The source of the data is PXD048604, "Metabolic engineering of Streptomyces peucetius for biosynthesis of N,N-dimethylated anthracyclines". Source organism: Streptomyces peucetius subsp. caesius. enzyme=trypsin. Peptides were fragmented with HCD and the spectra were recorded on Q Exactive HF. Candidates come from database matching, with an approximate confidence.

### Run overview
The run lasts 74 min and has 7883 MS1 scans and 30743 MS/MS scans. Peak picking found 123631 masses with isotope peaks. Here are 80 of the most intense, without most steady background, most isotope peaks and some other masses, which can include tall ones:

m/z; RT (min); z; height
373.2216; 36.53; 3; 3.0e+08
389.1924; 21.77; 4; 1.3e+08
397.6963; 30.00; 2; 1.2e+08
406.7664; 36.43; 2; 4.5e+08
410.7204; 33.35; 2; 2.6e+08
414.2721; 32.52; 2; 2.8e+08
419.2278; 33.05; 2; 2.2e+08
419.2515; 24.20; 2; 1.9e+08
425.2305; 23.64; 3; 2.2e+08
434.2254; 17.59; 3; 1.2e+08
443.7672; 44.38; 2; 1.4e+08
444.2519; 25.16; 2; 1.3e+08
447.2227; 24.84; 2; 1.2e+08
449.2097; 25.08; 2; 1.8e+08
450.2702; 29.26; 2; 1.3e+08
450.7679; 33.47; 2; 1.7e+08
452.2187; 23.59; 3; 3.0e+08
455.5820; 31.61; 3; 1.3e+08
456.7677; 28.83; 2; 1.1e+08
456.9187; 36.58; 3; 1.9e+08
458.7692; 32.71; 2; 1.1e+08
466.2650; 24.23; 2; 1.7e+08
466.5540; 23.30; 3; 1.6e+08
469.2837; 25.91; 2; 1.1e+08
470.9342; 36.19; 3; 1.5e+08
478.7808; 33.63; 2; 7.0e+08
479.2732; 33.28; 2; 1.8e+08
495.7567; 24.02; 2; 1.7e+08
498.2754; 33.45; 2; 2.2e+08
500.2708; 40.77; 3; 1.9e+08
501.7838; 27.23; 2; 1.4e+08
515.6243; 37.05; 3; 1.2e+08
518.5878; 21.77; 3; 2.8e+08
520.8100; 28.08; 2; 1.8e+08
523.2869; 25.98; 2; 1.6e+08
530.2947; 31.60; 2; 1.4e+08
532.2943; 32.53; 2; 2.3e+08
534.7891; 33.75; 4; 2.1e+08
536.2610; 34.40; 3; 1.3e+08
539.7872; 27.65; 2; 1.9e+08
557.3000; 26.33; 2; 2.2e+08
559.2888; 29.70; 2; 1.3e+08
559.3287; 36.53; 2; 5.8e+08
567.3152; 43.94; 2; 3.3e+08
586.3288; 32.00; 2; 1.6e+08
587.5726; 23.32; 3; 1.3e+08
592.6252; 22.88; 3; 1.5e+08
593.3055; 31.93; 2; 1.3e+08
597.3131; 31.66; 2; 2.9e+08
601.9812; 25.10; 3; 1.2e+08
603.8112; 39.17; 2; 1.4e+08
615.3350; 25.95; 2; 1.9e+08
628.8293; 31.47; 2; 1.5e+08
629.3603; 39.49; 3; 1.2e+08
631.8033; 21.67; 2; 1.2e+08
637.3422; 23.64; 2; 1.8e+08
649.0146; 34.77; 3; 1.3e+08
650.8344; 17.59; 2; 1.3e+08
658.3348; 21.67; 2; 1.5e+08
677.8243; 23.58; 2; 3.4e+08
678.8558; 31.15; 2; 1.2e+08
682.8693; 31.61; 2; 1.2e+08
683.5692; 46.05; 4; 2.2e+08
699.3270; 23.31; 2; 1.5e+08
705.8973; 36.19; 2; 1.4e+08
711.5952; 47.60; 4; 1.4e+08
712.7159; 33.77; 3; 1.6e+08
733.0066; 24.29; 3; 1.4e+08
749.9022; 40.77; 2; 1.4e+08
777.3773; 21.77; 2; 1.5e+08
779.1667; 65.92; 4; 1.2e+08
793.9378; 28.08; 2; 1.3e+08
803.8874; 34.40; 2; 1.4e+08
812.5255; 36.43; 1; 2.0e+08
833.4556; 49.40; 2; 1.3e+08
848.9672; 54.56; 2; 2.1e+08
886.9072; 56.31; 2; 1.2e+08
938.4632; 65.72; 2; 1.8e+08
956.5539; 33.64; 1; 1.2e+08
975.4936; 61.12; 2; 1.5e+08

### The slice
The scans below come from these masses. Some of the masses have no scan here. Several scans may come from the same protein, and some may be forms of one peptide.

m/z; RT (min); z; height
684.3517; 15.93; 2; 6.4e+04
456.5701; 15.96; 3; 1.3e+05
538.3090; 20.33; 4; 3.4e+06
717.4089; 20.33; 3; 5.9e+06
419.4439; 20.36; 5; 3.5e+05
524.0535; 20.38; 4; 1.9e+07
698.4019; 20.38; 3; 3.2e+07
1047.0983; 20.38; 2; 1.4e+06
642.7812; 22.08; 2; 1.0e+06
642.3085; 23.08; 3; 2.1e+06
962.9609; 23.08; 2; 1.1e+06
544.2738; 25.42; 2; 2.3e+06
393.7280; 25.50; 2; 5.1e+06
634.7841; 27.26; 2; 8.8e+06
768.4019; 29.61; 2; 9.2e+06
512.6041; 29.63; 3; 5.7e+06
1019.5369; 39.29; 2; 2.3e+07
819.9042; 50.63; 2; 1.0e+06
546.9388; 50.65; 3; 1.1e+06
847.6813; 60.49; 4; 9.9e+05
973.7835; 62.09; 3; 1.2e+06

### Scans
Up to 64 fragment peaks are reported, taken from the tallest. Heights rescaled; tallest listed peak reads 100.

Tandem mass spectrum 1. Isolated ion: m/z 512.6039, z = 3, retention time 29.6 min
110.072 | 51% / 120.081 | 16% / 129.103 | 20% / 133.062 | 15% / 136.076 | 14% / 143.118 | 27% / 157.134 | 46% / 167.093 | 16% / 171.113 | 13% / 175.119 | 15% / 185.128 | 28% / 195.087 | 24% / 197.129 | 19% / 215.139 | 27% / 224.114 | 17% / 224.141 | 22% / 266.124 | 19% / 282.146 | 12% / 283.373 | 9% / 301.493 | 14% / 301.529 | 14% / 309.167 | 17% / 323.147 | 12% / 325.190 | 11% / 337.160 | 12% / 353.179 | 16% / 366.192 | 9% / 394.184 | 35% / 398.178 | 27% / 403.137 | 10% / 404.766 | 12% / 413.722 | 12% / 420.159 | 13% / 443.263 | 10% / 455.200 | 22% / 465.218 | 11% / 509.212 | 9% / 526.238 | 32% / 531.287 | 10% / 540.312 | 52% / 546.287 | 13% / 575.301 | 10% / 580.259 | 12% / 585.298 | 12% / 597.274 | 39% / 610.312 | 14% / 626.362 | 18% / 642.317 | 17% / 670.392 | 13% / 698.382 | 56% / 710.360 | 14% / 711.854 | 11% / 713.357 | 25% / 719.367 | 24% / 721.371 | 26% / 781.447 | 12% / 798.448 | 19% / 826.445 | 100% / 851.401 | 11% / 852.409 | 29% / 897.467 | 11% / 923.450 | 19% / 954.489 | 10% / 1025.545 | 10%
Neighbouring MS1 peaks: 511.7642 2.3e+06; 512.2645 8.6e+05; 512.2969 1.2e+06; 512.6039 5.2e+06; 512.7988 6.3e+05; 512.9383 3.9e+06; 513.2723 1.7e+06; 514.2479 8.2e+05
Peptide: LAERVEQIAAGHGAN
Conf.: 0.99
Ions assigned:
110.072 | 51% H immonium / 120.081 | 16% n/a / 129.103 | 20% n/a / 133.062 | 15% y(1) / 136.076 | 14% n/a / 143.118 | 27% n/a / 157.134 | 46% a(2) / 167.093 | 16% n/a / 171.113 | 13% n/a / 175.119 | 15% n/a / 185.128 | 28% b(2) / 195.087 | 24% n/a / 197.129 | 19% n/a / 215.139 | 27% n/a / 224.114 | 17% n/a / 224.141 | 22% n/a / 266.124 | 19% internal AGH / 282.146 | 12% n/a / 283.373 | 9% n/a / 301.493 | 14% n/a / 301.529 | 14% n/a / 309.167 | 17% n/a / 323.147 | 12% internal AGHG / 325.190 | 11% n/a / 337.160 | 12% internal AAGH / 353.179 | 16% n/a / 366.192 | 9% n/a / 394.184 | 35% n/a / 398.178 | 27% y(4) / 403.137 | 10% n/a / 404.766 | 12% n/a / 413.722 | 12% b(7)(2+) / 420.159 | 13% n/a / 443.263 | 10% n/a / 455.200 | 22% y(5) / 465.218 | 11% n/a / 509.212 | 9% y(6)-NH3 / 526.238 | 32% y(6) / 531.287 | 10% n/a / 540.312 | 52% n/a / 546.287 | 13% n/a / 575.301 | 10% n/a / 580.259 | 12% n/a / 585.298 | 12% n/a / 597.274 | 39% y(7) / 610.312 | 14% n/a / 626.362 | 18% n/a / 642.317 | 17% n/a / 670.392 | 13% a(6) / 698.382 | 56% b(6) / 710.360 | 14% y(8) / 711.854 | 11% y(14)(2+) / 713.357 | 25% n/a / 719.367 | 24% n/a / 721.371 | 26% n/a / 781.447 | 12% n/a / 798.448 | 19% a(7) / 826.445 | 100% b(7) / 851.401 | 11% n/a / 852.409 | 29% n/a / 897.467 | 11% n/a / 923.450 | 19% n/a / 954.489 | 10% n/a / 1025.545 | 10% n/a

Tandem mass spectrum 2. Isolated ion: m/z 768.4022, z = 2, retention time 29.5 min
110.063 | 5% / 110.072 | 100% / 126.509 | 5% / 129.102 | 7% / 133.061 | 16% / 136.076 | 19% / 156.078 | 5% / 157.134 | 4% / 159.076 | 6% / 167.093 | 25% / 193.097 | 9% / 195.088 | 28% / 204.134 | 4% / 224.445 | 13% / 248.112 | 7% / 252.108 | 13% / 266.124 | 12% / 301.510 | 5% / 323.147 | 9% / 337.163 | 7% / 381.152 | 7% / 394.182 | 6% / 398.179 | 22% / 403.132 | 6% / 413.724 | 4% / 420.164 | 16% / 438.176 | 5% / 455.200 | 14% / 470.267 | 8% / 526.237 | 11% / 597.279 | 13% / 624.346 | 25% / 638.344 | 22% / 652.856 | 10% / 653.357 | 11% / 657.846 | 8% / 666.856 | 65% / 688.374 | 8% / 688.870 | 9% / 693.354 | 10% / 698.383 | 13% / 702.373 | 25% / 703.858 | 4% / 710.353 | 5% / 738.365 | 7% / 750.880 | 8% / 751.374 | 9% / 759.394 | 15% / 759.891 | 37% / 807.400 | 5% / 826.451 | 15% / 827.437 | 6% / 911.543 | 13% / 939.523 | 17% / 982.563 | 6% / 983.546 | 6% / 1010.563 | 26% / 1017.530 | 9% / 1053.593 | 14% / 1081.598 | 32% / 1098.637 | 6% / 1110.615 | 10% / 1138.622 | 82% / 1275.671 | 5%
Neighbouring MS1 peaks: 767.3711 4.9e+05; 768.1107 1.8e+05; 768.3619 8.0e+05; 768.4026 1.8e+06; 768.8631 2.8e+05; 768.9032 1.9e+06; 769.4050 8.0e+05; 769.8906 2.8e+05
The same neutral mass as scan 1, in a different charge state and at about the same time. The peaks in common include scan 1's b(6), b(7)(2+), y(1), y(4), y(5), y(6), y(7) and y(8).
Peptide: LAERVEQIAAGHGAN
Conf.: 0.99
Ions assigned:
110.063 | 5% n/a / 110.072 | 100% H immonium / 126.509 | 5% n/a / 129.102 | 7% n/a / 133.061 | 16% y(1) / 136.076 | 19% n/a / 156.078 | 5% n/a / 157.134 | 4% a(2) / 159.076 | 6% n/a / 167.093 | 25% internal GH-CO / 193.097 | 9% n/a / 195.088 | 28% internal GH / 204.134 | 4% n/a / 224.445 | 13% n/a / 248.112 | 7% n/a / 252.108 | 13% internal GHG / 266.124 | 12% internal AGH / 301.510 | 5% n/a / 323.147 | 9% internal AGHG / 337.163 | 7% internal AAGH / 381.152 | 7% y(4)-NH3 / 394.182 | 6% n/a / 398.179 | 22% y(4) / 403.132 | 6% n/a / 413.724 | 4% b(7)(2+) / 420.164 | 16% n/a / 438.176 | 5% y(5)-NH3 / 455.200 | 14% y(5) / 470.267 | 8% b(4) / 526.237 | 11% y(6) / 597.279 | 13% y(7) / 624.346 | 25% n/a / 638.344 | 22% b(12)(2+) / 652.856 | 10% n/a / 653.357 | 11% n/a / 657.846 | 8% b(13)-H2O(2+) / 666.856 | 65% b(13)(2+) / 688.374 | 8% n/a / 688.870 | 9% n/a / 693.354 | 10% n/a / 698.383 | 13% b(6) / 702.373 | 25% b(14)(2+) / 703.858 | 4% n/a / 710.353 | 5% y(8) / 738.365 | 7% n/a / 750.880 | 8% n/a / 751.374 | 9% n/a / 759.394 | 15% prec-H2O(2+) / 759.891 | 37% prec-NH3(2+) / 807.400 | 5% n/a / 826.451 | 15% n/a / 827.437 | 6% n/a / 911.543 | 13% n/a / 939.523 | 17% b(8) / 982.563 | 6% a(9) / 983.546 | 6% n/a / 1010.563 | 26% b(9) / 1017.530 | 9% n/a / 1053.593 | 14% n/a / 1081.598 | 32% b(10) / 1098.637 | 6% n/a / 1110.615 | 10% n/a / 1138.622 | 82% b(11) / 1275.671 | 5% b(12)

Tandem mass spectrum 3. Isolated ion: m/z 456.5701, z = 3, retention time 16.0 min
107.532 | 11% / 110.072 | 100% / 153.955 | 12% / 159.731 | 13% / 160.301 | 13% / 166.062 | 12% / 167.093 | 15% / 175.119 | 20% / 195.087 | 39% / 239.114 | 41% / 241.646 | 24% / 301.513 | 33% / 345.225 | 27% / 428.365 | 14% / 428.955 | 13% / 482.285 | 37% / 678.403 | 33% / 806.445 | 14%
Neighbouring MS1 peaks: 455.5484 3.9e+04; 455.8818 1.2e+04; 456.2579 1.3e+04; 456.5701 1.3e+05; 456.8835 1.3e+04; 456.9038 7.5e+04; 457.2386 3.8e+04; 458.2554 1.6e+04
Peptide: THHGEGAPVHAVR
Conf.: 0.90
Ions assigned:
107.532 | 11% n/a / 110.072 | 100% H immonium / 153.955 | 12% n/a / 159.731 | 13% n/a / 160.301 | 13% n/a / 166.062 | 12% n/a / 167.093 | 15% internal HG-CO / 175.119 | 20% y(1) / 195.087 | 39% internal HG / 239.114 | 41% b(2) / 241.646 | 24% y(4)(2+) / 301.513 | 33% n/a / 345.225 | 27% y(3) / 428.365 | 14% n/a / 428.955 | 13% n/a / 482.285 | 37% y(4) / 678.403 | 33% y(6) / 806.445 | 14% n/a

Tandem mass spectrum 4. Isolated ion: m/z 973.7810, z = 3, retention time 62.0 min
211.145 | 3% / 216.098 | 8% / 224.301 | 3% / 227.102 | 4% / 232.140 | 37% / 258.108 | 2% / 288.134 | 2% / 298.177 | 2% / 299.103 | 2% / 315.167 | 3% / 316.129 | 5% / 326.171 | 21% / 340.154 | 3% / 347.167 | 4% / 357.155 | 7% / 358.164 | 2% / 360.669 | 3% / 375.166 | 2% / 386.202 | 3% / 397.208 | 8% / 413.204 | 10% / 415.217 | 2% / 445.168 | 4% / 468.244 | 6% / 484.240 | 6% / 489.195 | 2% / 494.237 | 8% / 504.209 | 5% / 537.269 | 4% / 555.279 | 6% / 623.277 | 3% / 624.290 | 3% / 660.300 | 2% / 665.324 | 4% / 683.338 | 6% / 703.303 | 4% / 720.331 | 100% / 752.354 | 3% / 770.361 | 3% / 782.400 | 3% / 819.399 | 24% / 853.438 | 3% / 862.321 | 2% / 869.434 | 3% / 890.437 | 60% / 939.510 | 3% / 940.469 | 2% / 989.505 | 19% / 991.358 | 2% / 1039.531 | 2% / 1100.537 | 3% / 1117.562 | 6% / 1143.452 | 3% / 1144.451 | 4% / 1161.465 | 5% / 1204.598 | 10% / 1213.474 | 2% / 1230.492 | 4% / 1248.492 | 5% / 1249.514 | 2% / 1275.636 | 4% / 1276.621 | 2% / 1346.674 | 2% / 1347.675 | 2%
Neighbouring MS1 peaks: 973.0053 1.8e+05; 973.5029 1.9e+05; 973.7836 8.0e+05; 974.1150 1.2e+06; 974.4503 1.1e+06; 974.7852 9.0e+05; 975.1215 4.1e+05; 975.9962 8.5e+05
Peptide: STWEENDEGLSPLDAASQVAVPEFDGR
Conf.: 0.99
Ions assigned:
211.145 | 3% internal PL / 216.098 | 8% internal SQ / 224.301 | 3% n/a / 227.102 | 4% internal PE / 232.140 | 37% y(2) / 258.108 | 2% internal DAA / 288.134 | 2% internal TW / 298.177 | 2% internal LSP / 299.103 | 2% n/a / 315.167 | 3% internal SQV / 316.129 | 5% internal WE / 326.171 | 21% internal PLD / 340.154 | 3% n/a / 347.167 | 4% y(3) / 357.155 | 7% b(3)-H2O / 358.164 | 2% n/a / 360.669 | 3% y(6)(2+) / 375.166 | 2% b(3) / 386.202 | 3% internal ASQV / 397.208 | 8% internal PLDA / 413.204 | 10% internal SPLD / 415.217 | 2% n/a / 445.168 | 4% n/a / 468.244 | 6% internal PLDAA / 484.240 | 6% n/a / 489.195 | 2% internal PEFD / 494.237 | 8% y(4) / 504.209 | 5% b(4) / 537.269 | 4% n/a / 555.279 | 6% internal PLDAAS / 623.277 | 3% y(5) / 624.290 | 3% n/a / 660.300 | 2% n/a / 665.324 | 4% y(13)-NH3(2+) / 683.338 | 6% n/a / 703.303 | 4% y(6)-NH3 / 720.331 | 100% y(6) / 752.354 | 3% n/a / 770.361 | 3% n/a / 782.400 | 3% n/a / 819.399 | 24% y(7) / 853.438 | 3% n/a / 862.321 | 2% b(7) / 869.434 | 3% n/a / 890.437 | 60% y(8) / 939.510 | 3% n/a / 940.469 | 2% n/a / 989.505 | 19% y(9) / 991.358 | 2% b(8) / 1039.531 | 2% n/a / 1100.537 | 3% y(10)-NH3 / 1117.562 | 6% y(10) / 1143.452 | 3% b(10)-H2O / 1144.451 | 4% b(10)-NH3 / 1161.465 | 5% b(10) / 1204.598 | 10% y(11) / 1213.474 | 2% n/a / 1230.492 | 4% b(11)-H2O / 1248.492 | 5% b(11) / 1249.514 | 2% n/a / 1275.636 | 4% y(12) / 1276.621 | 2% n/a / 1346.674 | 2% y(13) / 1347.675 | 2% y(13) 13C

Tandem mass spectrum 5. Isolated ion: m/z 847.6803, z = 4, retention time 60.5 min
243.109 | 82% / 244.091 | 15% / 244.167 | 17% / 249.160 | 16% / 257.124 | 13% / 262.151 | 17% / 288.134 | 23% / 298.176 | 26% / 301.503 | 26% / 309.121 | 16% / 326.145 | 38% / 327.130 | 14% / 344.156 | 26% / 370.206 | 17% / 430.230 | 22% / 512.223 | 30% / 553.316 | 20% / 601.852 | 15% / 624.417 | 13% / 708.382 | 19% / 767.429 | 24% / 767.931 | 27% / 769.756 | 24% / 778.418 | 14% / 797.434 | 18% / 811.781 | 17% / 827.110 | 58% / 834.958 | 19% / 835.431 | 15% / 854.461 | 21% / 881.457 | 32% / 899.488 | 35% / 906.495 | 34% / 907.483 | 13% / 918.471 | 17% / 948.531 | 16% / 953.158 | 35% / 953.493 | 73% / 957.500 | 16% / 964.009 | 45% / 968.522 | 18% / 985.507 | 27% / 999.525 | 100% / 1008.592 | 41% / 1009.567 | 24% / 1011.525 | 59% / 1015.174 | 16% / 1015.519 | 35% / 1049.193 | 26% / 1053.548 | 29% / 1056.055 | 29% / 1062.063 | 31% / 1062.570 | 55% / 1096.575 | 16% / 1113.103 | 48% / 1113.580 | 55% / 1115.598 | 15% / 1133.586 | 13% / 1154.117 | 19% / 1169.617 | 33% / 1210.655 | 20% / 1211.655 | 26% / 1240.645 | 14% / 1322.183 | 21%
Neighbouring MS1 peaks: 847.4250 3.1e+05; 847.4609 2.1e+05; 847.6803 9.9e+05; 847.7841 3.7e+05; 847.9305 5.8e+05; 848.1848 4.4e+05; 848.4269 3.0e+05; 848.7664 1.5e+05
Peptide: NQTWSQYGDALPVDVFLREESIEHIQRR selected as M+1
Conf.: 0.90
Ions assigned:
243.109 | 82% b(2) / 244.091 | 15% internal GDA / 244.167 | 17% n/a / 249.160 | 16% n/a / 257.124 | 13% n/a / 262.151 | 17% n/a / 288.134 | 23% n/a / 298.176 | 26% n/a / 301.503 | 26% n/a / 309.121 | 16% n/a / 326.145 | 38% b(3)-H2O / 327.130 | 14% b(3)-NH3 / 344.156 | 26% b(3) / 370.206 | 17% n/a / 430.230 | 22% n/a / 512.223 | 30% b(4)-H2O / 553.316 | 20% n/a / 601.852 | 15% n/a / 624.417 | 13% n/a / 708.382 | 19% y(17)(3+) / 767.429 | 24% n/a / 767.931 | 27% n/a / 769.756 | 24% y(19)(3+) / 778.418 | 14% n/a / 797.434 | 18% n/a / 811.781 | 17% n/a / 827.110 | 58% y(21)(3+) / 834.958 | 19% n/a / 835.431 | 15% n/a / 854.461 | 21% n/a / 881.457 | 32% y(22)(3+) / 899.488 | 35% n/a / 906.495 | 34% y(14)(2+) / 907.483 | 13% n/a / 918.471 | 17% n/a / 948.531 | 16% n/a / 953.158 | 35% y(24)(3+) / 953.493 | 73% y(24)(3+) 13C / 957.500 | 16% n/a / 964.009 | 45% y(15)(2+) / 968.522 | 18% n/a / 985.507 | 27% n/a / 999.525 | 100% n/a / 1008.592 | 41% n/a / 1009.567 | 24% n/a / 1011.525 | 59% n/a / 1015.174 | 16% y(25)(3+) / 1015.519 | 35% n/a / 1049.193 | 26% n/a / 1053.548 | 29% y(17)-NH3(2+) / 1056.055 | 29% n/a / 1062.063 | 31% y(17)(2+) / 1062.570 | 55% y(17)(2+) 13C / 1096.575 | 16% n/a / 1113.103 | 48% n/a / 1113.580 | 55% n/a / 1115.598 | 15% n/a / 1133.586 | 13% n/a / 1154.117 | 19% y(19)(2+) / 1169.617 | 33% n/a / 1210.655 | 20% n/a / 1211.655 | 26% y(20)(2+) / 1240.645 | 14% n/a / 1322.183 | 21% n/a

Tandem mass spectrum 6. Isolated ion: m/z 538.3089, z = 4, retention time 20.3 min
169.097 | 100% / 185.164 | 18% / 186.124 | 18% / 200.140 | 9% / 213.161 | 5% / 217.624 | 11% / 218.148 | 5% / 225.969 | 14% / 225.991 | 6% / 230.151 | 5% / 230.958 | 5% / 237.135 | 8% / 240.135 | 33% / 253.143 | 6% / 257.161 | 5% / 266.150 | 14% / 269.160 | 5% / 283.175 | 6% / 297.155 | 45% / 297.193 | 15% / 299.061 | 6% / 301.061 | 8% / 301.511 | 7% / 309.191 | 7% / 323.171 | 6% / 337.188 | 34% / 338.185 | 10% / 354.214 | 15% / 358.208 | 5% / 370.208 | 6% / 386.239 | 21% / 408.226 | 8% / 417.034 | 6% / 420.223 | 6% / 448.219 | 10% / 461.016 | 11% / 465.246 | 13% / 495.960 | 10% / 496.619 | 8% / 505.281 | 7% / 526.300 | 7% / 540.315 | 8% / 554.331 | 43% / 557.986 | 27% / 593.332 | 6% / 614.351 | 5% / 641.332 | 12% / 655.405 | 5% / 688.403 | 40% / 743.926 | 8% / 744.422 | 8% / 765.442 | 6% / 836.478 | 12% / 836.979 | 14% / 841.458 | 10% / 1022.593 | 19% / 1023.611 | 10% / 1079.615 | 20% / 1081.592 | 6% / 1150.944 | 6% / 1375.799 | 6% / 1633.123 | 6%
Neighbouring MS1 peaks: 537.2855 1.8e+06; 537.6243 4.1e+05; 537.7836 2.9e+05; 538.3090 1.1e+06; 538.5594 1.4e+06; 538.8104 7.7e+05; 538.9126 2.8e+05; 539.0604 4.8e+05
Peptide: AAPAPAPAQPAKPAATK(cam)PAPAAK
Conf.: 0.35
Ions assigned:
169.097 | 100% n/a / 185.164 | 18% n/a / 186.124 | 18% n/a / 200.140 | 9% y(2)-H2O / 213.161 | 5% n/a / 217.624 | 11% n/a / 218.148 | 5% y(2) / 225.969 | 14% n/a / 225.991 | 6% n/a / 230.151 | 5% n/a / 230.958 | 5% n/a / 237.135 | 8% n/a / 240.135 | 33% b(3) / 253.143 | 6% n/a / 257.161 | 5% n/a / 266.150 | 14% internal PAP / 269.160 | 5% y(6)-NH3(2+) / 283.175 | 6% n/a / 297.155 | 45% internal PAQ / 297.193 | 15% internal PAK / 299.061 | 6% n/a / 301.061 | 8% n/a / 301.511 | 7% n/a / 309.191 | 7% n/a / 323.171 | 6% n/a / 337.188 | 34% internal APAP / 338.185 | 10% n/a / 354.214 | 15% internal K(cam)PA / 358.208 | 5% internal ATK(cam) / 370.208 | 6% n/a / 386.239 | 21% y(4) / 408.226 | 8% b(5) / 417.034 | 6% n/a / 420.223 | 6% n/a / 448.219 | 10% n/a / 461.016 | 11% n/a / 465.246 | 13% internal PAPAQ / 495.960 | 10% n/a / 496.619 | 8% n/a / 505.281 | 7% n/a / 526.300 | 7% internal PAATK(cam) / 540.315 | 8% y(11)(2+) / 554.331 | 43% y(6) / 557.986 | 27% y(17)(3+) / 593.332 | 6% n/a / 614.351 | 5% n/a / 641.332 | 12% n/a / 655.405 | 5% n/a / 688.403 | 40% y(14)(2+) / 743.926 | 8% y(15)-NH3(2+) / 744.422 | 8% y(15)-NH3(2+) 13C / 765.442 | 6% n/a / 836.478 | 12% y(17)(2+) / 836.979 | 14% y(17)(2+) 13C / 841.458 | 10% n/a / 1022.593 | 19% n/a / 1023.611 | 10% n/a / 1079.615 | 20% y(11) / 1081.592 | 6% n/a / 1150.944 | 6% n/a / 1375.799 | 6% y(14) / 1633.123 | 6% n/a

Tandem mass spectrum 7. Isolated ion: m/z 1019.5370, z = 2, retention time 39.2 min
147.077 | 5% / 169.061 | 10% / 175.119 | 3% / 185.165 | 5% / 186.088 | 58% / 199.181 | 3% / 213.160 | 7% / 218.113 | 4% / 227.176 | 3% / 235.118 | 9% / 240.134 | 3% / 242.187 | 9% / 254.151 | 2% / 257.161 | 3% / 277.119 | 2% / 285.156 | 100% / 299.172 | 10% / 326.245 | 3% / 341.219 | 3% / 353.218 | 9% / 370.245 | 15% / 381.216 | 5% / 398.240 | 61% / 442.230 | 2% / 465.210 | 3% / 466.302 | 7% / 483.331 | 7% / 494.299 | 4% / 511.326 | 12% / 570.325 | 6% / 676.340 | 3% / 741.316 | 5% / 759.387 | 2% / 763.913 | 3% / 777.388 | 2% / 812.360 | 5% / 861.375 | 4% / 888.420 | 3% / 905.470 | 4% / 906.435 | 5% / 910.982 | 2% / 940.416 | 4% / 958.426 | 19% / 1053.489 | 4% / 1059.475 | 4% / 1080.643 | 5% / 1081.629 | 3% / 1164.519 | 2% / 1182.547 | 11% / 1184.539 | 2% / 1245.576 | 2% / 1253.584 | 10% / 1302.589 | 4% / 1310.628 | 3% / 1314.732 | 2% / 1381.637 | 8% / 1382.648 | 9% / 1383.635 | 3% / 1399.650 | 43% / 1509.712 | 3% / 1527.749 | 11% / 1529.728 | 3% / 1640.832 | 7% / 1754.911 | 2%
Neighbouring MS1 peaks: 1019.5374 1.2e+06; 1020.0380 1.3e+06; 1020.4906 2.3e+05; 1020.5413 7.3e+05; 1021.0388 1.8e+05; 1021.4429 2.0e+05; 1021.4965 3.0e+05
Peptide: no confident match

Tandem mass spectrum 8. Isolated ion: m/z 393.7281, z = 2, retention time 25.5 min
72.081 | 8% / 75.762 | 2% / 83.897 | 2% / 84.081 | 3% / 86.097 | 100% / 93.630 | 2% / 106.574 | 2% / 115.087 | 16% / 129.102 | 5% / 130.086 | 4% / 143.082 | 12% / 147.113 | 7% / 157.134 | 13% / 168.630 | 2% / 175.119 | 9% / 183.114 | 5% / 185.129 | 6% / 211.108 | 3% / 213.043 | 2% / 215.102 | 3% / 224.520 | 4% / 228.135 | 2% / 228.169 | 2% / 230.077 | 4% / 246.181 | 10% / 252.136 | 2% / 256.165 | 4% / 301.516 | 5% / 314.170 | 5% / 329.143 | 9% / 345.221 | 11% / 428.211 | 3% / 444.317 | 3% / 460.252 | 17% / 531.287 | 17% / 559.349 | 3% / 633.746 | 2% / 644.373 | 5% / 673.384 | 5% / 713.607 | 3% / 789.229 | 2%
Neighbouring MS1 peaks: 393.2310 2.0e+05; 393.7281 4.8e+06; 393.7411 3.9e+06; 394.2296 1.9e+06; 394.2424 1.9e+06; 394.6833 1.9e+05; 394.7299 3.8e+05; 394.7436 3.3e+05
Peptide: AALADAVR
Conf.: 0.98
Ions assigned:
72.081 | 8% V immonium / 75.762 | 2% n/a / 83.897 | 2% n/a / 84.081 | 3% n/a / 86.097 | 100% L/I immonium / 93.630 | 2% n/a / 106.574 | 2% n/a / 115.087 | 16% a(2) / 129.102 | 5% n/a / 130.086 | 4% n/a / 143.082 | 12% b(2) / 147.113 | 7% n/a / 157.134 | 13% internal AL-CO / 168.630 | 2% n/a / 175.119 | 9% y(1) / 183.114 | 5% n/a / 185.129 | 6% internal AL / 211.108 | 3% n/a / 213.043 | 2% n/a / 215.102 | 3% n/a / 224.520 | 4% n/a / 228.135 | 2% n/a / 228.169 | 2% a(3) / 230.077 | 4% n/a / 246.181 | 10% n/a / 252.136 | 2% n/a / 256.165 | 4% b(3) / 301.516 | 5% n/a / 314.170 | 5% n/a / 329.143 | 9% n/a / 345.221 | 11% y(3) / 428.211 | 3% n/a / 444.317 | 3% n/a / 460.252 | 17% y(4) / 531.287 | 17% y(5) / 559.349 | 3% n/a / 633.746 | 2% n/a / 644.373 | 5% y(6) / 673.384 | 5% n/a / 713.607 | 3% n/a / 789.229 | 2% n/a

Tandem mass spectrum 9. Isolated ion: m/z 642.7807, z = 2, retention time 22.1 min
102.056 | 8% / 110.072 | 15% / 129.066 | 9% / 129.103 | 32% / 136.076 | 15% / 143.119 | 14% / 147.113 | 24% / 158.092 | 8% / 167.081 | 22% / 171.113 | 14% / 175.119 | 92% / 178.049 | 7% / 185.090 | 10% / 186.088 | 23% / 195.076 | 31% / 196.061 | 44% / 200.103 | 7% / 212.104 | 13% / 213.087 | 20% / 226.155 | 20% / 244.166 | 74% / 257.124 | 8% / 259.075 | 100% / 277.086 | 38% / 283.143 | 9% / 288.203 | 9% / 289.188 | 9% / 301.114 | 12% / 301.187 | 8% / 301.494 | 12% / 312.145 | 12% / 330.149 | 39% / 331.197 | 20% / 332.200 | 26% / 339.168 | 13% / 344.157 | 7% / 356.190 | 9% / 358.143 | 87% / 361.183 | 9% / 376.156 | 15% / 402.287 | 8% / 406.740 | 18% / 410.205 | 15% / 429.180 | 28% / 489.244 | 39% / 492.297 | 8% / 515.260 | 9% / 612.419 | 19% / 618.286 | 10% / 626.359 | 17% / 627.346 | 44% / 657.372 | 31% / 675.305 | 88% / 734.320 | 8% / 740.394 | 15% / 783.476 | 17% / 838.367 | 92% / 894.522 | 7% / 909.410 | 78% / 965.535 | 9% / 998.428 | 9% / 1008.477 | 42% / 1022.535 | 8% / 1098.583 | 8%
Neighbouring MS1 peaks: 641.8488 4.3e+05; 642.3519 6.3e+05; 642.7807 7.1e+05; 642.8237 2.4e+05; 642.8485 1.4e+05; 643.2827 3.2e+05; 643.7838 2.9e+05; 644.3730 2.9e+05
Peptide: EM(ox)VAYGEGAADR
Conf.: 0.99
Ions assigned:
102.056 | 8% a(1) / 110.072 | 15% n/a / 129.066 | 9% internal GA / 129.103 | 32% n/a / 136.076 | 15% Y immonium / 143.119 | 14% internal VA-CO / 147.113 | 24% n/a / 158.092 | 8% y(1)-NH3 / 167.081 | 22% n/a / 171.113 | 14% internal VA / 175.119 | 92% y(1) / 178.049 | 7% n/a / 185.090 | 10% n/a / 186.088 | 23% n/a / 195.076 | 31% n/a / 196.061 | 44% n/a / 200.103 | 7% internal GAA / 212.104 | 13% n/a / 213.087 | 20% b(2)-CH4SO / 226.155 | 20% n/a / 244.166 | 74% n/a / 257.124 | 8% n/a / 259.075 | 100% b(2)-H2O / 277.086 | 38% b(2) / 283.143 | 9% n/a / 288.203 | 9% n/a / 289.188 | 9% n/a / 301.114 | 12% n/a / 301.187 | 8% n/a / 301.494 | 12% n/a / 312.145 | 12% n/a / 330.149 | 39% n/a / 331.197 | 20% n/a / 332.200 | 26% n/a / 339.168 | 13% n/a / 344.157 | 7% y(3)-NH3 / 356.190 | 9% n/a / 358.143 | 87% b(3)-H2O / 361.183 | 9% y(3) / 376.156 | 15% b(3) / 402.287 | 8% n/a / 406.740 | 18% n/a / 410.205 | 15% n/a / 429.180 | 28% b(4)-H2O / 489.244 | 39% y(5) / 492.297 | 8% n/a / 515.260 | 9% n/a / 612.419 | 19% n/a / 618.286 | 10% y(6) / 626.359 | 17% n/a / 627.346 | 44% n/a / 657.372 | 31% n/a / 675.305 | 88% y(7) / 734.320 | 8% n/a / 740.394 | 15% n/a / 783.476 | 17% n/a / 838.367 | 92% y(8) / 894.522 | 7% n/a / 909.410 | 78% y(9) / 965.535 | 9% n/a / 998.428 | 9% n/a / 1008.477 | 42% y(10) / 1022.535 | 8% n/a / 1098.583 | 8% n/a

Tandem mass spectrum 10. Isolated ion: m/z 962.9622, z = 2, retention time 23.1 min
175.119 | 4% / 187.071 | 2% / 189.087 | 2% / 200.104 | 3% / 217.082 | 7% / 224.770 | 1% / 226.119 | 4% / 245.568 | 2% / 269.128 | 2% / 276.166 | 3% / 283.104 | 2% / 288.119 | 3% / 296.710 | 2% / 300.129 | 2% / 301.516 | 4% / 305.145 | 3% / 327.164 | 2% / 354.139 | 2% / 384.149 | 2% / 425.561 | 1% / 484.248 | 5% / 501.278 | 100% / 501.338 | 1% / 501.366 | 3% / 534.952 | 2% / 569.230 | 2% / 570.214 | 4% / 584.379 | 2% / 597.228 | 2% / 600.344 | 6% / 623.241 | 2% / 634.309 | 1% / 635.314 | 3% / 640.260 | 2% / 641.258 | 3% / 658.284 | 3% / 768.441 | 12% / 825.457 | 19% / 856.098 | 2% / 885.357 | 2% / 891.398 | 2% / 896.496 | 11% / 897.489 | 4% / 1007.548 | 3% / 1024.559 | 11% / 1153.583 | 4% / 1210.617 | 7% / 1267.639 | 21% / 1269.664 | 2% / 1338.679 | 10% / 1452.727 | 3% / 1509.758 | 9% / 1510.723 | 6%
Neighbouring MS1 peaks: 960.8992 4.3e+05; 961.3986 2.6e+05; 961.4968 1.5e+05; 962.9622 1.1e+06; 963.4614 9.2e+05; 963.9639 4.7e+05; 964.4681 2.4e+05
Peptide: TDAQGNAGGEQAGPAVPQTR
Conf.: 0.99
Ions assigned:
175.119 | 4% y(1) / 187.071 | 2% internal DA / 189.087 | 2% a(2) / 200.104 | 3% internal AQ / 217.082 | 7% b(2) / 224.770 | 1% n/a / 226.119 | 4% internal PQ / 245.568 | 2% n/a / 269.128 | 2% n/a / 276.166 | 3% y(2) / 283.104 | 2% n/a / 288.119 | 3% b(3) / 296.710 | 2% n/a / 300.129 | 2% internal QGN / 301.516 | 4% n/a / 305.145 | 3% n/a / 327.164 | 2% internal PQT / 354.139 | 2% n/a / 384.149 | 2% n/a / 425.561 | 1% n/a / 484.248 | 5% y(4)-NH3 / 501.278 | 100% y(4) / 501.338 | 1% n/a / 501.366 | 3% n/a / 534.952 | 2% n/a / 569.230 | 2% b(6)-H2O / 570.214 | 4% b(6)-NH3 / 584.379 | 2% n/a / 597.228 | 2% n/a / 600.344 | 6% y(5) / 623.241 | 2% n/a / 634.309 | 1% n/a / 635.314 | 3% n/a / 640.260 | 2% b(7)-H2O / 641.258 | 3% b(7)-NH3 / 658.284 | 3% b(7) / 768.441 | 12% y(7) / 825.457 | 19% y(8) / 856.098 | 2% n/a / 885.357 | 2% n/a / 891.398 | 2% n/a / 896.496 | 11% y(9) / 897.489 | 4% n/a / 1007.548 | 3% n/a / 1024.559 | 11% y(10) / 1153.583 | 4% y(11) / 1210.617 | 7% y(12) / 1267.639 | 21% y(13) / 1269.664 | 2% n/a / 1338.679 | 10% y(14) / 1452.727 | 3% y(15) / 1509.758 | 9% y(16) / 1510.723 | 6% n/a

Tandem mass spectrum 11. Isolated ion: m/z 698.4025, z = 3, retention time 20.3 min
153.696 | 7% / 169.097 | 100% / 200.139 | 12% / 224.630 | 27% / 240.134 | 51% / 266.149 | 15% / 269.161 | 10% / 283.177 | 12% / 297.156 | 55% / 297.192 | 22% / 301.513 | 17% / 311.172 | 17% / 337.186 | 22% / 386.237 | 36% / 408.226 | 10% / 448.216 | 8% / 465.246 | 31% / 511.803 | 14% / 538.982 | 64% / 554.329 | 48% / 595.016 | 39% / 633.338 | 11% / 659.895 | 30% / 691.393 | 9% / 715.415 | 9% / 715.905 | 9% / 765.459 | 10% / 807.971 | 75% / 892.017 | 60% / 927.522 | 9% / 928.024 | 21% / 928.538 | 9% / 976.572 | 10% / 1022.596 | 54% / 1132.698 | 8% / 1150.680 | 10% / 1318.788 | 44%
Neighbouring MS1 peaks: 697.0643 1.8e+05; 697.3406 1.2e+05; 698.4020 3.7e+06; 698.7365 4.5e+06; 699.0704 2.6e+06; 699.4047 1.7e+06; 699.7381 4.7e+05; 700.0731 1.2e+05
Peptide: AAPAPAPAQPAKPAATKPAPAAK
Conf.: 0.90
Ions assigned:
153.696 | 7% n/a / 169.097 | 100% internal AP / 200.139 | 12% y(2)-H2O / 224.630 | 27% n/a / 240.134 | 51% b(3) / 266.149 | 15% internal PAP / 269.161 | 10% n/a / 283.177 | 12% a(4) / 297.156 | 55% internal PAQ / 297.192 | 22% internal PAK / 301.513 | 17% n/a / 311.172 | 17% b(4) / 337.186 | 22% internal APAP / 386.237 | 36% y(4) / 408.226 | 10% b(5) / 448.216 | 8% n/a / 465.246 | 31% internal PAPAQ / 511.803 | 14% y(11)(2+) / 538.982 | 64% n/a / 554.329 | 48% y(6) / 595.016 | 39% n/a / 633.338 | 11% n/a / 659.895 | 30% y(14)(2+) / 691.393 | 9% n/a / 715.415 | 9% y(15)-NH3(2+) / 715.905 | 9% n/a / 765.459 | 10% y(8)-H2O / 807.971 | 75% y(17)(2+) / 892.017 | 60% y(19)(2+) / 927.522 | 9% y(20)(2+) / 928.024 | 21% n/a / 928.538 | 9% n/a / 976.572 | 10% n/a / 1022.596 | 54% y(11) / 1132.698 | 8% y(12)-H2O / 1150.680 | 10% y(12) / 1318.788 | 44% y(14)

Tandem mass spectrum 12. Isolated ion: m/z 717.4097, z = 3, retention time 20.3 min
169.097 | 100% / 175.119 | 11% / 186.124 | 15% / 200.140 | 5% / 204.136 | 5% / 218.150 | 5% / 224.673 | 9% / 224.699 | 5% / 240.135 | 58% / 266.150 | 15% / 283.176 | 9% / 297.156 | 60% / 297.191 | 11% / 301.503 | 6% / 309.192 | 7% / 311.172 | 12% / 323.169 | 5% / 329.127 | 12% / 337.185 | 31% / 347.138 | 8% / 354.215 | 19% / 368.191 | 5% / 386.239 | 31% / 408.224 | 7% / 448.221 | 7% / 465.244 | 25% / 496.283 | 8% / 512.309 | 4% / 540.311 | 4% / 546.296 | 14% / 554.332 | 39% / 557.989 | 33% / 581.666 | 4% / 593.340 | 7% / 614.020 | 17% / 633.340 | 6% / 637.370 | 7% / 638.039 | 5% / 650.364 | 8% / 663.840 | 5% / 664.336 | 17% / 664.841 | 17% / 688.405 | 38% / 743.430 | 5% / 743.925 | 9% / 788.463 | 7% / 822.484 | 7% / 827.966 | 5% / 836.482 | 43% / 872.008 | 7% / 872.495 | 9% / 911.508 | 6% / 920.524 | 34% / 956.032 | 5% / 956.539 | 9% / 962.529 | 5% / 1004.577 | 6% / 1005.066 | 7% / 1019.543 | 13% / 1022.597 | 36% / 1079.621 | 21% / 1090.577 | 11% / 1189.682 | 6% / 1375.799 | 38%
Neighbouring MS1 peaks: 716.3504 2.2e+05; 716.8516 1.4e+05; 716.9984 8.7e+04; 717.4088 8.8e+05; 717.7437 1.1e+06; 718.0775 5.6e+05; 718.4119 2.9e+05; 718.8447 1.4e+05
Peptide: AAPAPAPAQPAKPAATK(cam)PAPAAK
Conf.: 0.35
Ions assigned:
169.097 | 100% n/a / 175.119 | 11% n/a / 186.124 | 15% n/a / 200.140 | 5% y(2)-H2O / 204.136 | 5% n/a / 218.150 | 5% y(2) / 224.673 | 9% n/a / 224.699 | 5% n/a / 240.135 | 58% b(3) / 266.150 | 15% internal PAP / 283.176 | 9% a(4) / 297.156 | 60% internal PAQ / 297.191 | 11% internal PAK / 301.503 | 6% n/a / 309.192 | 7% n/a / 311.172 | 12% b(4) / 323.169 | 5% n/a / 329.127 | 12% n/a / 337.185 | 31% internal APAP / 347.138 | 8% n/a / 354.215 | 19% internal K(cam)PA / 368.191 | 5% internal APAQ / 386.239 | 31% y(4) / 408.224 | 7% b(5) / 448.221 | 7% n/a / 465.244 | 25% internal PAPAQ / 496.283 | 8% n/a / 512.309 | 4% n/a / 540.311 | 4% y(11)(2+) / 546.296 | 14% n/a / 554.332 | 39% y(6) / 557.989 | 33% n/a / 581.666 | 4% n/a / 593.340 | 7% internal PAQPAK / 614.020 | 17% n/a / 633.340 | 6% n/a / 637.370 | 7% n/a / 638.039 | 5% n/a / 650.364 | 8% n/a / 663.840 | 5% n/a / 664.336 | 17% n/a / 664.841 | 17% n/a / 688.405 | 38% y(14)(2+) / 743.430 | 5% y(15)-H2O(2+) / 743.925 | 9% y(15)-NH3(2+) / 788.463 | 7% n/a / 822.484 | 7% y(8)-H2O / 827.966 | 5% y(17)-NH3(2+) / 836.482 | 43% y(17)(2+) / 872.008 | 7% y(18)(2+) / 872.495 | 9% n/a / 911.508 | 6% n/a / 920.524 | 34% y(19)(2+) / 956.032 | 5% n/a / 956.539 | 9% n/a / 962.529 | 5% n/a / 1004.577 | 6% y(21)(2+) / 1005.066 | 7% n/a / 1019.543 | 13% n/a / 1022.597 | 36% n/a / 1079.621 | 21% y(11) / 1090.577 | 11% n/a / 1189.682 | 6% n/a / 1375.799 | 38% y(14)

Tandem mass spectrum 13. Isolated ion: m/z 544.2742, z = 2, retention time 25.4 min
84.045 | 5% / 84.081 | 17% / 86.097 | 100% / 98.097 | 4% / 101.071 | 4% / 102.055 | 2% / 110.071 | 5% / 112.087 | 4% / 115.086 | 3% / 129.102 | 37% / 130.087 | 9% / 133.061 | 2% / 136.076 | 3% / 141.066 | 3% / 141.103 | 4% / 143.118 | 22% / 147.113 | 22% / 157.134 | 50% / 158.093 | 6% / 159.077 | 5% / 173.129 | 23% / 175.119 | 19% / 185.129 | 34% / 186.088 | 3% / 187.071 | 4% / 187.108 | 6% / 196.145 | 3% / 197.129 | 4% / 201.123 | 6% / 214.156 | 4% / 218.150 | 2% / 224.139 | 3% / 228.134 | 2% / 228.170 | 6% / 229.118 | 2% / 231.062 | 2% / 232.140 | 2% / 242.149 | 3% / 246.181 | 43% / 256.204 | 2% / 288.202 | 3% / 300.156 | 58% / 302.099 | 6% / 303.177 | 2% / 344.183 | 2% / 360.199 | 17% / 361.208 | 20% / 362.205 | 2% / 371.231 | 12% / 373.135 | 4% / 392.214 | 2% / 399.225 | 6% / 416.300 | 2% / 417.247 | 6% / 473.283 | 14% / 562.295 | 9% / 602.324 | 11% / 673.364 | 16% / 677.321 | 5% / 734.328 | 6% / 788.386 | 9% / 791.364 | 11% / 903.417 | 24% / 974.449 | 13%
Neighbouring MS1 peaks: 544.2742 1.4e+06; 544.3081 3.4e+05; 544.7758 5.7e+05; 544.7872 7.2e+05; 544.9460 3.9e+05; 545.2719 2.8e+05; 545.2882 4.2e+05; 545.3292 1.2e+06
Peptide: IADDAELGAGR
Conf.: 0.99
Ions assigned:
84.045 | 5% E-H2O immonium / 84.081 | 17% n/a / 86.097 | 100% L/I immonium / 98.097 | 4% n/a / 101.071 | 4% n/a / 102.055 | 2% E immonium / 110.071 | 5% n/a / 112.087 | 4% R-NH3 immonium / 115.086 | 3% n/a / 129.102 | 37% n/a / 130.087 | 9% n/a / 133.061 | 2% n/a / 136.076 | 3% n/a / 141.066 | 3% n/a / 141.103 | 4% n/a / 143.118 | 22% n/a / 147.113 | 22% n/a / 157.134 | 50% a(2) / 158.093 | 6% y(1)-NH3 / 159.077 | 5% internal AD-CO / 173.129 | 23% n/a / 175.119 | 19% y(1) / 185.129 | 34% b(2) / 186.088 | 3% internal GAG / 187.071 | 4% internal AD / 187.108 | 6% n/a / 196.145 | 3% n/a / 197.129 | 4% n/a / 201.123 | 6% n/a / 214.156 | 4% n/a / 218.150 | 2% n/a / 224.139 | 3% n/a / 228.134 | 2% n/a / 228.170 | 6% n/a / 229.118 | 2% n/a / 231.062 | 2% internal DD / 232.140 | 2% y(2) / 242.149 | 3% internal LGA / 246.181 | 43% n/a / 256.204 | 2% n/a / 288.202 | 3% n/a / 300.156 | 58% b(3) / 302.099 | 6% internal ADD / 303.177 | 2% y(3) / 344.183 | 2% n/a / 360.199 | 17% y(4) / 361.208 | 20% n/a / 362.205 | 2% n/a / 371.231 | 12% n/a / 373.135 | 4% internal ADDA / 392.214 | 2% n/a / 399.225 | 6% n/a / 416.300 | 2% n/a / 417.247 | 6% n/a / 473.283 | 14% y(5) / 562.295 | 9% n/a / 602.324 | 11% y(6) / 673.364 | 16% y(7) / 677.321 | 5% n/a / 734.328 | 6% n/a / 788.386 | 9% y(8) / 791.364 | 11% n/a / 903.417 | 24% y(9) / 974.449 | 13% y(10)

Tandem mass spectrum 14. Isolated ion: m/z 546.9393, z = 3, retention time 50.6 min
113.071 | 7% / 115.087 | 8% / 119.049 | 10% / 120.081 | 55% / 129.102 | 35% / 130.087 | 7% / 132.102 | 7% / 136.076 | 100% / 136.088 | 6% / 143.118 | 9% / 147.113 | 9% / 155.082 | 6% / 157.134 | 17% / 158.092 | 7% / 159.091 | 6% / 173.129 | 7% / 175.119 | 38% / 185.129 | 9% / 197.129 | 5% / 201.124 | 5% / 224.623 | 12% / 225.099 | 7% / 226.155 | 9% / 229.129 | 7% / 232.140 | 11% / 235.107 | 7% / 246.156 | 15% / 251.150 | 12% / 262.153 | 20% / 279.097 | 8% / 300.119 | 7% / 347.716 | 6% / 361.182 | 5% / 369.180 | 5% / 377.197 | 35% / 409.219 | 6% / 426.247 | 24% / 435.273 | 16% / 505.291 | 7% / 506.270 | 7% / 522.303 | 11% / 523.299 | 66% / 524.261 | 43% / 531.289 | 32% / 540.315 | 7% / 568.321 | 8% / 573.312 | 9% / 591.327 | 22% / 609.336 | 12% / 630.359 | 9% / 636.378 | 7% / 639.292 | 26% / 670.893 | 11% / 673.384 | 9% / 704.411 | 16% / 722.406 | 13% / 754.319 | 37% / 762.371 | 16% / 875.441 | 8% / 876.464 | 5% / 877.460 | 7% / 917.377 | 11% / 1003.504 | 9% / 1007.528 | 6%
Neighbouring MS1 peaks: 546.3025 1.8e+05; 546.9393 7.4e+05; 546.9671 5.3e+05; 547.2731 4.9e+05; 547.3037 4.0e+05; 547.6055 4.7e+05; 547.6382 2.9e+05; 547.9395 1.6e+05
Peptide: ALIHSSIYDDFMAR
Conf.: 0.99
Ions assigned:
113.071 | 7% n/a / 115.087 | 8% n/a / 119.049 | 10% n/a / 120.081 | 55% F immonium / 129.102 | 35% n/a / 130.087 | 7% n/a / 132.102 | 7% n/a / 136.076 | 100% Y immonium / 136.088 | 6% n/a / 143.118 | 9% n/a / 147.113 | 9% n/a / 155.082 | 6% n/a / 157.134 | 17% a(2) / 158.092 | 7% y(1)-NH3 / 159.091 | 6% n/a / 173.129 | 7% internal SI-CO / 175.119 | 38% y(1) / 185.129 | 9% b(2) / 197.129 | 5% n/a / 201.124 | 5% internal SI / 224.623 | 12% n/a / 225.099 | 7% internal HS / 226.155 | 9% n/a / 229.129 | 7% y(2)-NH3 / 232.140 | 11% n/a / 235.107 | 7% n/a / 246.156 | 15% y(2) / 251.150 | 12% internal IH / 262.153 | 20% n/a / 279.097 | 8% internal YD / 300.119 | 7% n/a / 347.716 | 6% n/a / 361.182 | 5% n/a / 369.180 | 5% n/a / 377.197 | 35% y(3) / 409.219 | 6% n/a / 426.247 | 24% n/a / 435.273 | 16% b(4) / 505.291 | 7% n/a / 506.270 | 7% n/a / 522.303 | 11% b(5) / 523.299 | 66% n/a / 524.261 | 43% y(4) / 531.289 | 32% n/a / 540.315 | 7% n/a / 568.321 | 8% n/a / 573.312 | 9% n/a / 591.327 | 22% b(6)-H2O / 609.336 | 12% b(6) / 630.359 | 9% n/a / 636.378 | 7% n/a / 639.292 | 26% y(5) / 670.893 | 11% n/a / 673.384 | 9% n/a / 704.411 | 16% b(7)-H2O / 722.406 | 13% n/a / 754.319 | 37% y(6) / 762.371 | 16% n/a / 875.441 | 8% n/a / 876.464 | 5% n/a / 877.460 | 7% n/a / 917.377 | 11% y(7) / 1003.504 | 9% n/a / 1007.528 | 6% n/a

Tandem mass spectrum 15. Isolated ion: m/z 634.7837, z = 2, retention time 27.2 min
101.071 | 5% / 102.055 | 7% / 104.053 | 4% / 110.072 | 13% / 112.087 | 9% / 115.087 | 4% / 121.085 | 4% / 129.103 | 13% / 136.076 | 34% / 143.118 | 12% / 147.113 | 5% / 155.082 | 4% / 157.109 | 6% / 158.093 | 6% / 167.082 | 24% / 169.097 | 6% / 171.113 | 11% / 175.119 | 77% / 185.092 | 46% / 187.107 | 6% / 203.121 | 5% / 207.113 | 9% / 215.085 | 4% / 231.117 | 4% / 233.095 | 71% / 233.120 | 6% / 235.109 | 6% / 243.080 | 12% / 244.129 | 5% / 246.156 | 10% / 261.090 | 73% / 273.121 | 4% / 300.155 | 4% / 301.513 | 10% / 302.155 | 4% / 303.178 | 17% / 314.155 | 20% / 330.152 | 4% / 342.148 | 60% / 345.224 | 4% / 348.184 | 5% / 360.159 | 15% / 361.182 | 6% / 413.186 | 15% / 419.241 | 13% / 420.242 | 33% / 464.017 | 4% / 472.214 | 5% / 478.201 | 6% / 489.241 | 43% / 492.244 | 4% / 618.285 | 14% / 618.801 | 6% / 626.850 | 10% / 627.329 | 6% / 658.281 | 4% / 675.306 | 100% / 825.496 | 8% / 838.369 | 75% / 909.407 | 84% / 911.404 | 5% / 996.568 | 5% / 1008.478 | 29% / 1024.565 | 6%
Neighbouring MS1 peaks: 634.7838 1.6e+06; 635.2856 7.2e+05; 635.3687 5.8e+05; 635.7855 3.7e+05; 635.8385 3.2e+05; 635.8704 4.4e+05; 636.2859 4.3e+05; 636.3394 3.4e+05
Compared with scan 9, this peptide measures about 15.99 Da lighter. Recurring here: scan 9's y(1), y(3), y(5), y(6), y(7), y(8), y(9) and y(10). Shifted by that mass: that scan's b(2) to 261.090, b(3) to 360.159.
Peptide: EMVAYGEGAADR
Conf.: 0.99
Ions assigned:
101.071 | 5% n/a / 102.055 | 7% a(1) / 104.053 | 4% M immonium / 110.072 | 13% n/a / 112.087 | 9% R-NH3 immonium / 115.087 | 4% n/a / 121.085 | 4% n/a / 129.103 | 13% n/a / 136.076 | 34% Y immonium / 143.118 | 12% internal VA-CO / 147.113 | 5% n/a / 155.082 | 4% n/a / 157.109 | 6% y(1)-H2O / 158.093 | 6% y(1)-NH3 / 167.082 | 24% n/a / 169.097 | 6% n/a / 171.113 | 11% internal VA / 175.119 | 77% y(1) / 185.092 | 46% n/a / 187.107 | 6% n/a / 203.121 | 5% internal MV-CO / 207.113 | 9% internal AY-CO / 215.085 | 4% n/a / 231.117 | 4% internal MV / 233.095 | 71% a(2) / 233.120 | 6% n/a / 235.109 | 6% internal AY / 243.080 | 12% b(2)-H2O / 244.129 | 5% n/a / 246.156 | 10% n/a / 261.090 | 73% b(2) / 273.121 | 4% y(2)-NH3 / 300.155 | 4% n/a / 301.513 | 10% n/a / 302.155 | 4% internal MVA / 303.178 | 17% n/a / 314.155 | 20% n/a / 330.152 | 4% n/a / 342.148 | 60% b(3)-H2O / 345.224 | 4% n/a / 348.184 | 5% n/a / 360.159 | 15% b(3) / 361.182 | 6% y(3) / 413.186 | 15% b(4)-H2O / 419.241 | 13% n/a / 420.242 | 33% n/a / 464.017 | 4% n/a / 472.214 | 5% y(5)-NH3 / 478.201 | 6% n/a / 489.241 | 43% y(5) / 492.244 | 4% n/a / 618.285 | 14% y(6) / 618.801 | 6% n/a / 626.850 | 10% n/a / 627.329 | 6% n/a / 658.281 | 4% y(7)-NH3 / 675.306 | 100% y(7) / 825.496 | 8% n/a / 838.369 | 75% y(8) / 909.407 | 84% y(9) / 911.404 | 5% n/a / 996.568 | 5% n/a / 1008.478 | 29% y(10) / 1024.565 | 6% n/a

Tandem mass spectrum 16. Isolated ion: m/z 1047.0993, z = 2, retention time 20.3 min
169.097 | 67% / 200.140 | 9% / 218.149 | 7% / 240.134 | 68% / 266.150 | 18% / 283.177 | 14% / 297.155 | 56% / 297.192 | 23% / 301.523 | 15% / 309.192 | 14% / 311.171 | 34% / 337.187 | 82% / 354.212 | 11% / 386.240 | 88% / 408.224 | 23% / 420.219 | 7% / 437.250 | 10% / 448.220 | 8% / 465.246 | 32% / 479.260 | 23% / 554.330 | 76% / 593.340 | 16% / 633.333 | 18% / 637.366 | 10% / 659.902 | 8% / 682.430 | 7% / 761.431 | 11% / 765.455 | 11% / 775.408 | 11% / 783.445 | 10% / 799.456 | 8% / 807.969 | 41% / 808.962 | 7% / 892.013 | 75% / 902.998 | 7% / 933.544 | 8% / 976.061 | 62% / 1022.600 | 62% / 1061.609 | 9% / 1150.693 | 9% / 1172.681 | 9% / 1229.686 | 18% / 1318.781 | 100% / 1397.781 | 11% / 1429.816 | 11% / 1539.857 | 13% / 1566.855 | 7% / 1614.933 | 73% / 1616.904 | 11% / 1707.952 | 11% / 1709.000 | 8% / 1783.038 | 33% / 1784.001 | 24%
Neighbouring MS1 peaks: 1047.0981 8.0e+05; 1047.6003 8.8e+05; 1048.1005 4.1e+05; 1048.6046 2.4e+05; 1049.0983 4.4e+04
Same neutral mass as scan 11, in a different charge state and at about the same time. The peaks in common include that scan's y(4), y(6), y(11), y(12), y(14), y(14)(2+), y(17)(2+) and y(19)(2+).
Peptide: AAPAPAPAQPAKPAATKPAPAAK
Conf.: 0.99
Ions assigned:
169.097 | 67% internal AP / 200.140 | 9% y(2)-H2O / 218.149 | 7% y(2) / 240.134 | 68% b(3) / 266.150 | 18% internal PAP / 283.177 | 14% a(4) / 297.155 | 56% internal PAQ / 297.192 | 23% internal PAK / 301.523 | 15% n/a / 309.192 | 14% n/a / 311.171 | 34% b(4) / 337.187 | 82% internal APAP / 354.212 | 11% n/a / 386.240 | 88% y(4) / 408.224 | 23% b(5) / 420.219 | 7% n/a / 437.250 | 10% n/a / 448.220 | 8% n/a / 465.246 | 32% internal PAPAQ / 479.260 | 23% b(6) / 554.330 | 76% y(6) / 593.340 | 16% internal PAQPAK / 633.333 | 18% n/a / 637.366 | 10% n/a / 659.902 | 8% y(14)(2+) / 682.430 | 7% y(7) / 761.431 | 11% b(17)-H2O(2+) / 765.455 | 11% y(8)-H2O / 775.408 | 11% b(9) / 783.445 | 10% n/a / 799.456 | 8% y(17)-NH3(2+) / 807.969 | 41% y(17)(2+) / 808.962 | 7% n/a / 892.013 | 75% y(19)(2+) / 902.998 | 7% b(20)(2+) / 933.544 | 8% n/a / 976.061 | 62% y(21)(2+) / 1022.600 | 62% y(11) / 1061.609 | 9% n/a / 1150.693 | 9% y(12) / 1172.681 | 9% n/a / 1229.686 | 18% n/a / 1318.781 | 100% y(14) / 1397.781 | 11% n/a / 1429.816 | 11% y(15)-NH3 / 1539.857 | 13% b(17) / 1566.855 | 7% n/a / 1614.933 | 73% y(17) / 1616.904 | 11% n/a / 1707.952 | 11% b(19) / 1709.000 | 8% n/a / 1783.038 | 33% y(19) / 1784.001 | 24% n/a

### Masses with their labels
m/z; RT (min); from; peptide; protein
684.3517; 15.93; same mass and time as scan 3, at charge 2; THHGEGAPVHAVR; ABC transporter ATP-binding protein (A0ABY6IEK7)
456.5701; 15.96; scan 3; THHGEGAPVHAVR; ABC transporter ATP-binding protein (A0ABY6IEK7)
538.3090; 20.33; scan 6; AAPAPAPAQPAKPAATK(cam)PAPAAK (only a guess); -
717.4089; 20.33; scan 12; AAPAPAPAQPAKPAATK(cam)PAPAAK (only a guess); -
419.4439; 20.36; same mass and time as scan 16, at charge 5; AAPAPAPAQPAKPAATKPAPAAK; -
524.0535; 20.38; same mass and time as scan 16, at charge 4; AAPAPAPAQPAKPAATKPAPAAK; -
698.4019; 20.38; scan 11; AAPAPAPAQPAKPAATKPAPAAK; -
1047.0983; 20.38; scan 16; AAPAPAPAQPAKPAATKPAPAAK; -
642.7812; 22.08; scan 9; EM(ox)VAYGEGAADR; -
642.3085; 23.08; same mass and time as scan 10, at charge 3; TDAQGNAGGEQAGPAVPQTR; -
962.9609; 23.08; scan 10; TDAQGNAGGEQAGPAVPQTR; -
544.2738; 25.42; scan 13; IADDAELGAGR; ABC transporter ATP-binding protein (A0ABY6IEK7)
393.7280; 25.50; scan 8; AALADAVR; -
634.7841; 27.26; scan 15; EMVAYGEGAADR; -
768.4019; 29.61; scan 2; LAERVEQIAAGHGAN; -
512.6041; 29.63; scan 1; LAERVEQIAAGHGAN; -
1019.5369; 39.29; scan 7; unlabelled; -
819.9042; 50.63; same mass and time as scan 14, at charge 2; ALIHSSIYDDFMAR; -
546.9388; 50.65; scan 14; ALIHSSIYDDFMAR; -
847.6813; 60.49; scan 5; NQTWSQYGDALPVDVFLREESIEHIQRR selected as M+1; -
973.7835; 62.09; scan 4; STWEENDEGLSPLDAASQVAVPEFDGR; -

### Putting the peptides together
- Scans 3 and 13: 2 peptides of ABC transporter ATP-binding protein (OGH68_29290, A0ABY6IEK7). These scans cover residues 25-37 and 233-243 of its 258 residues.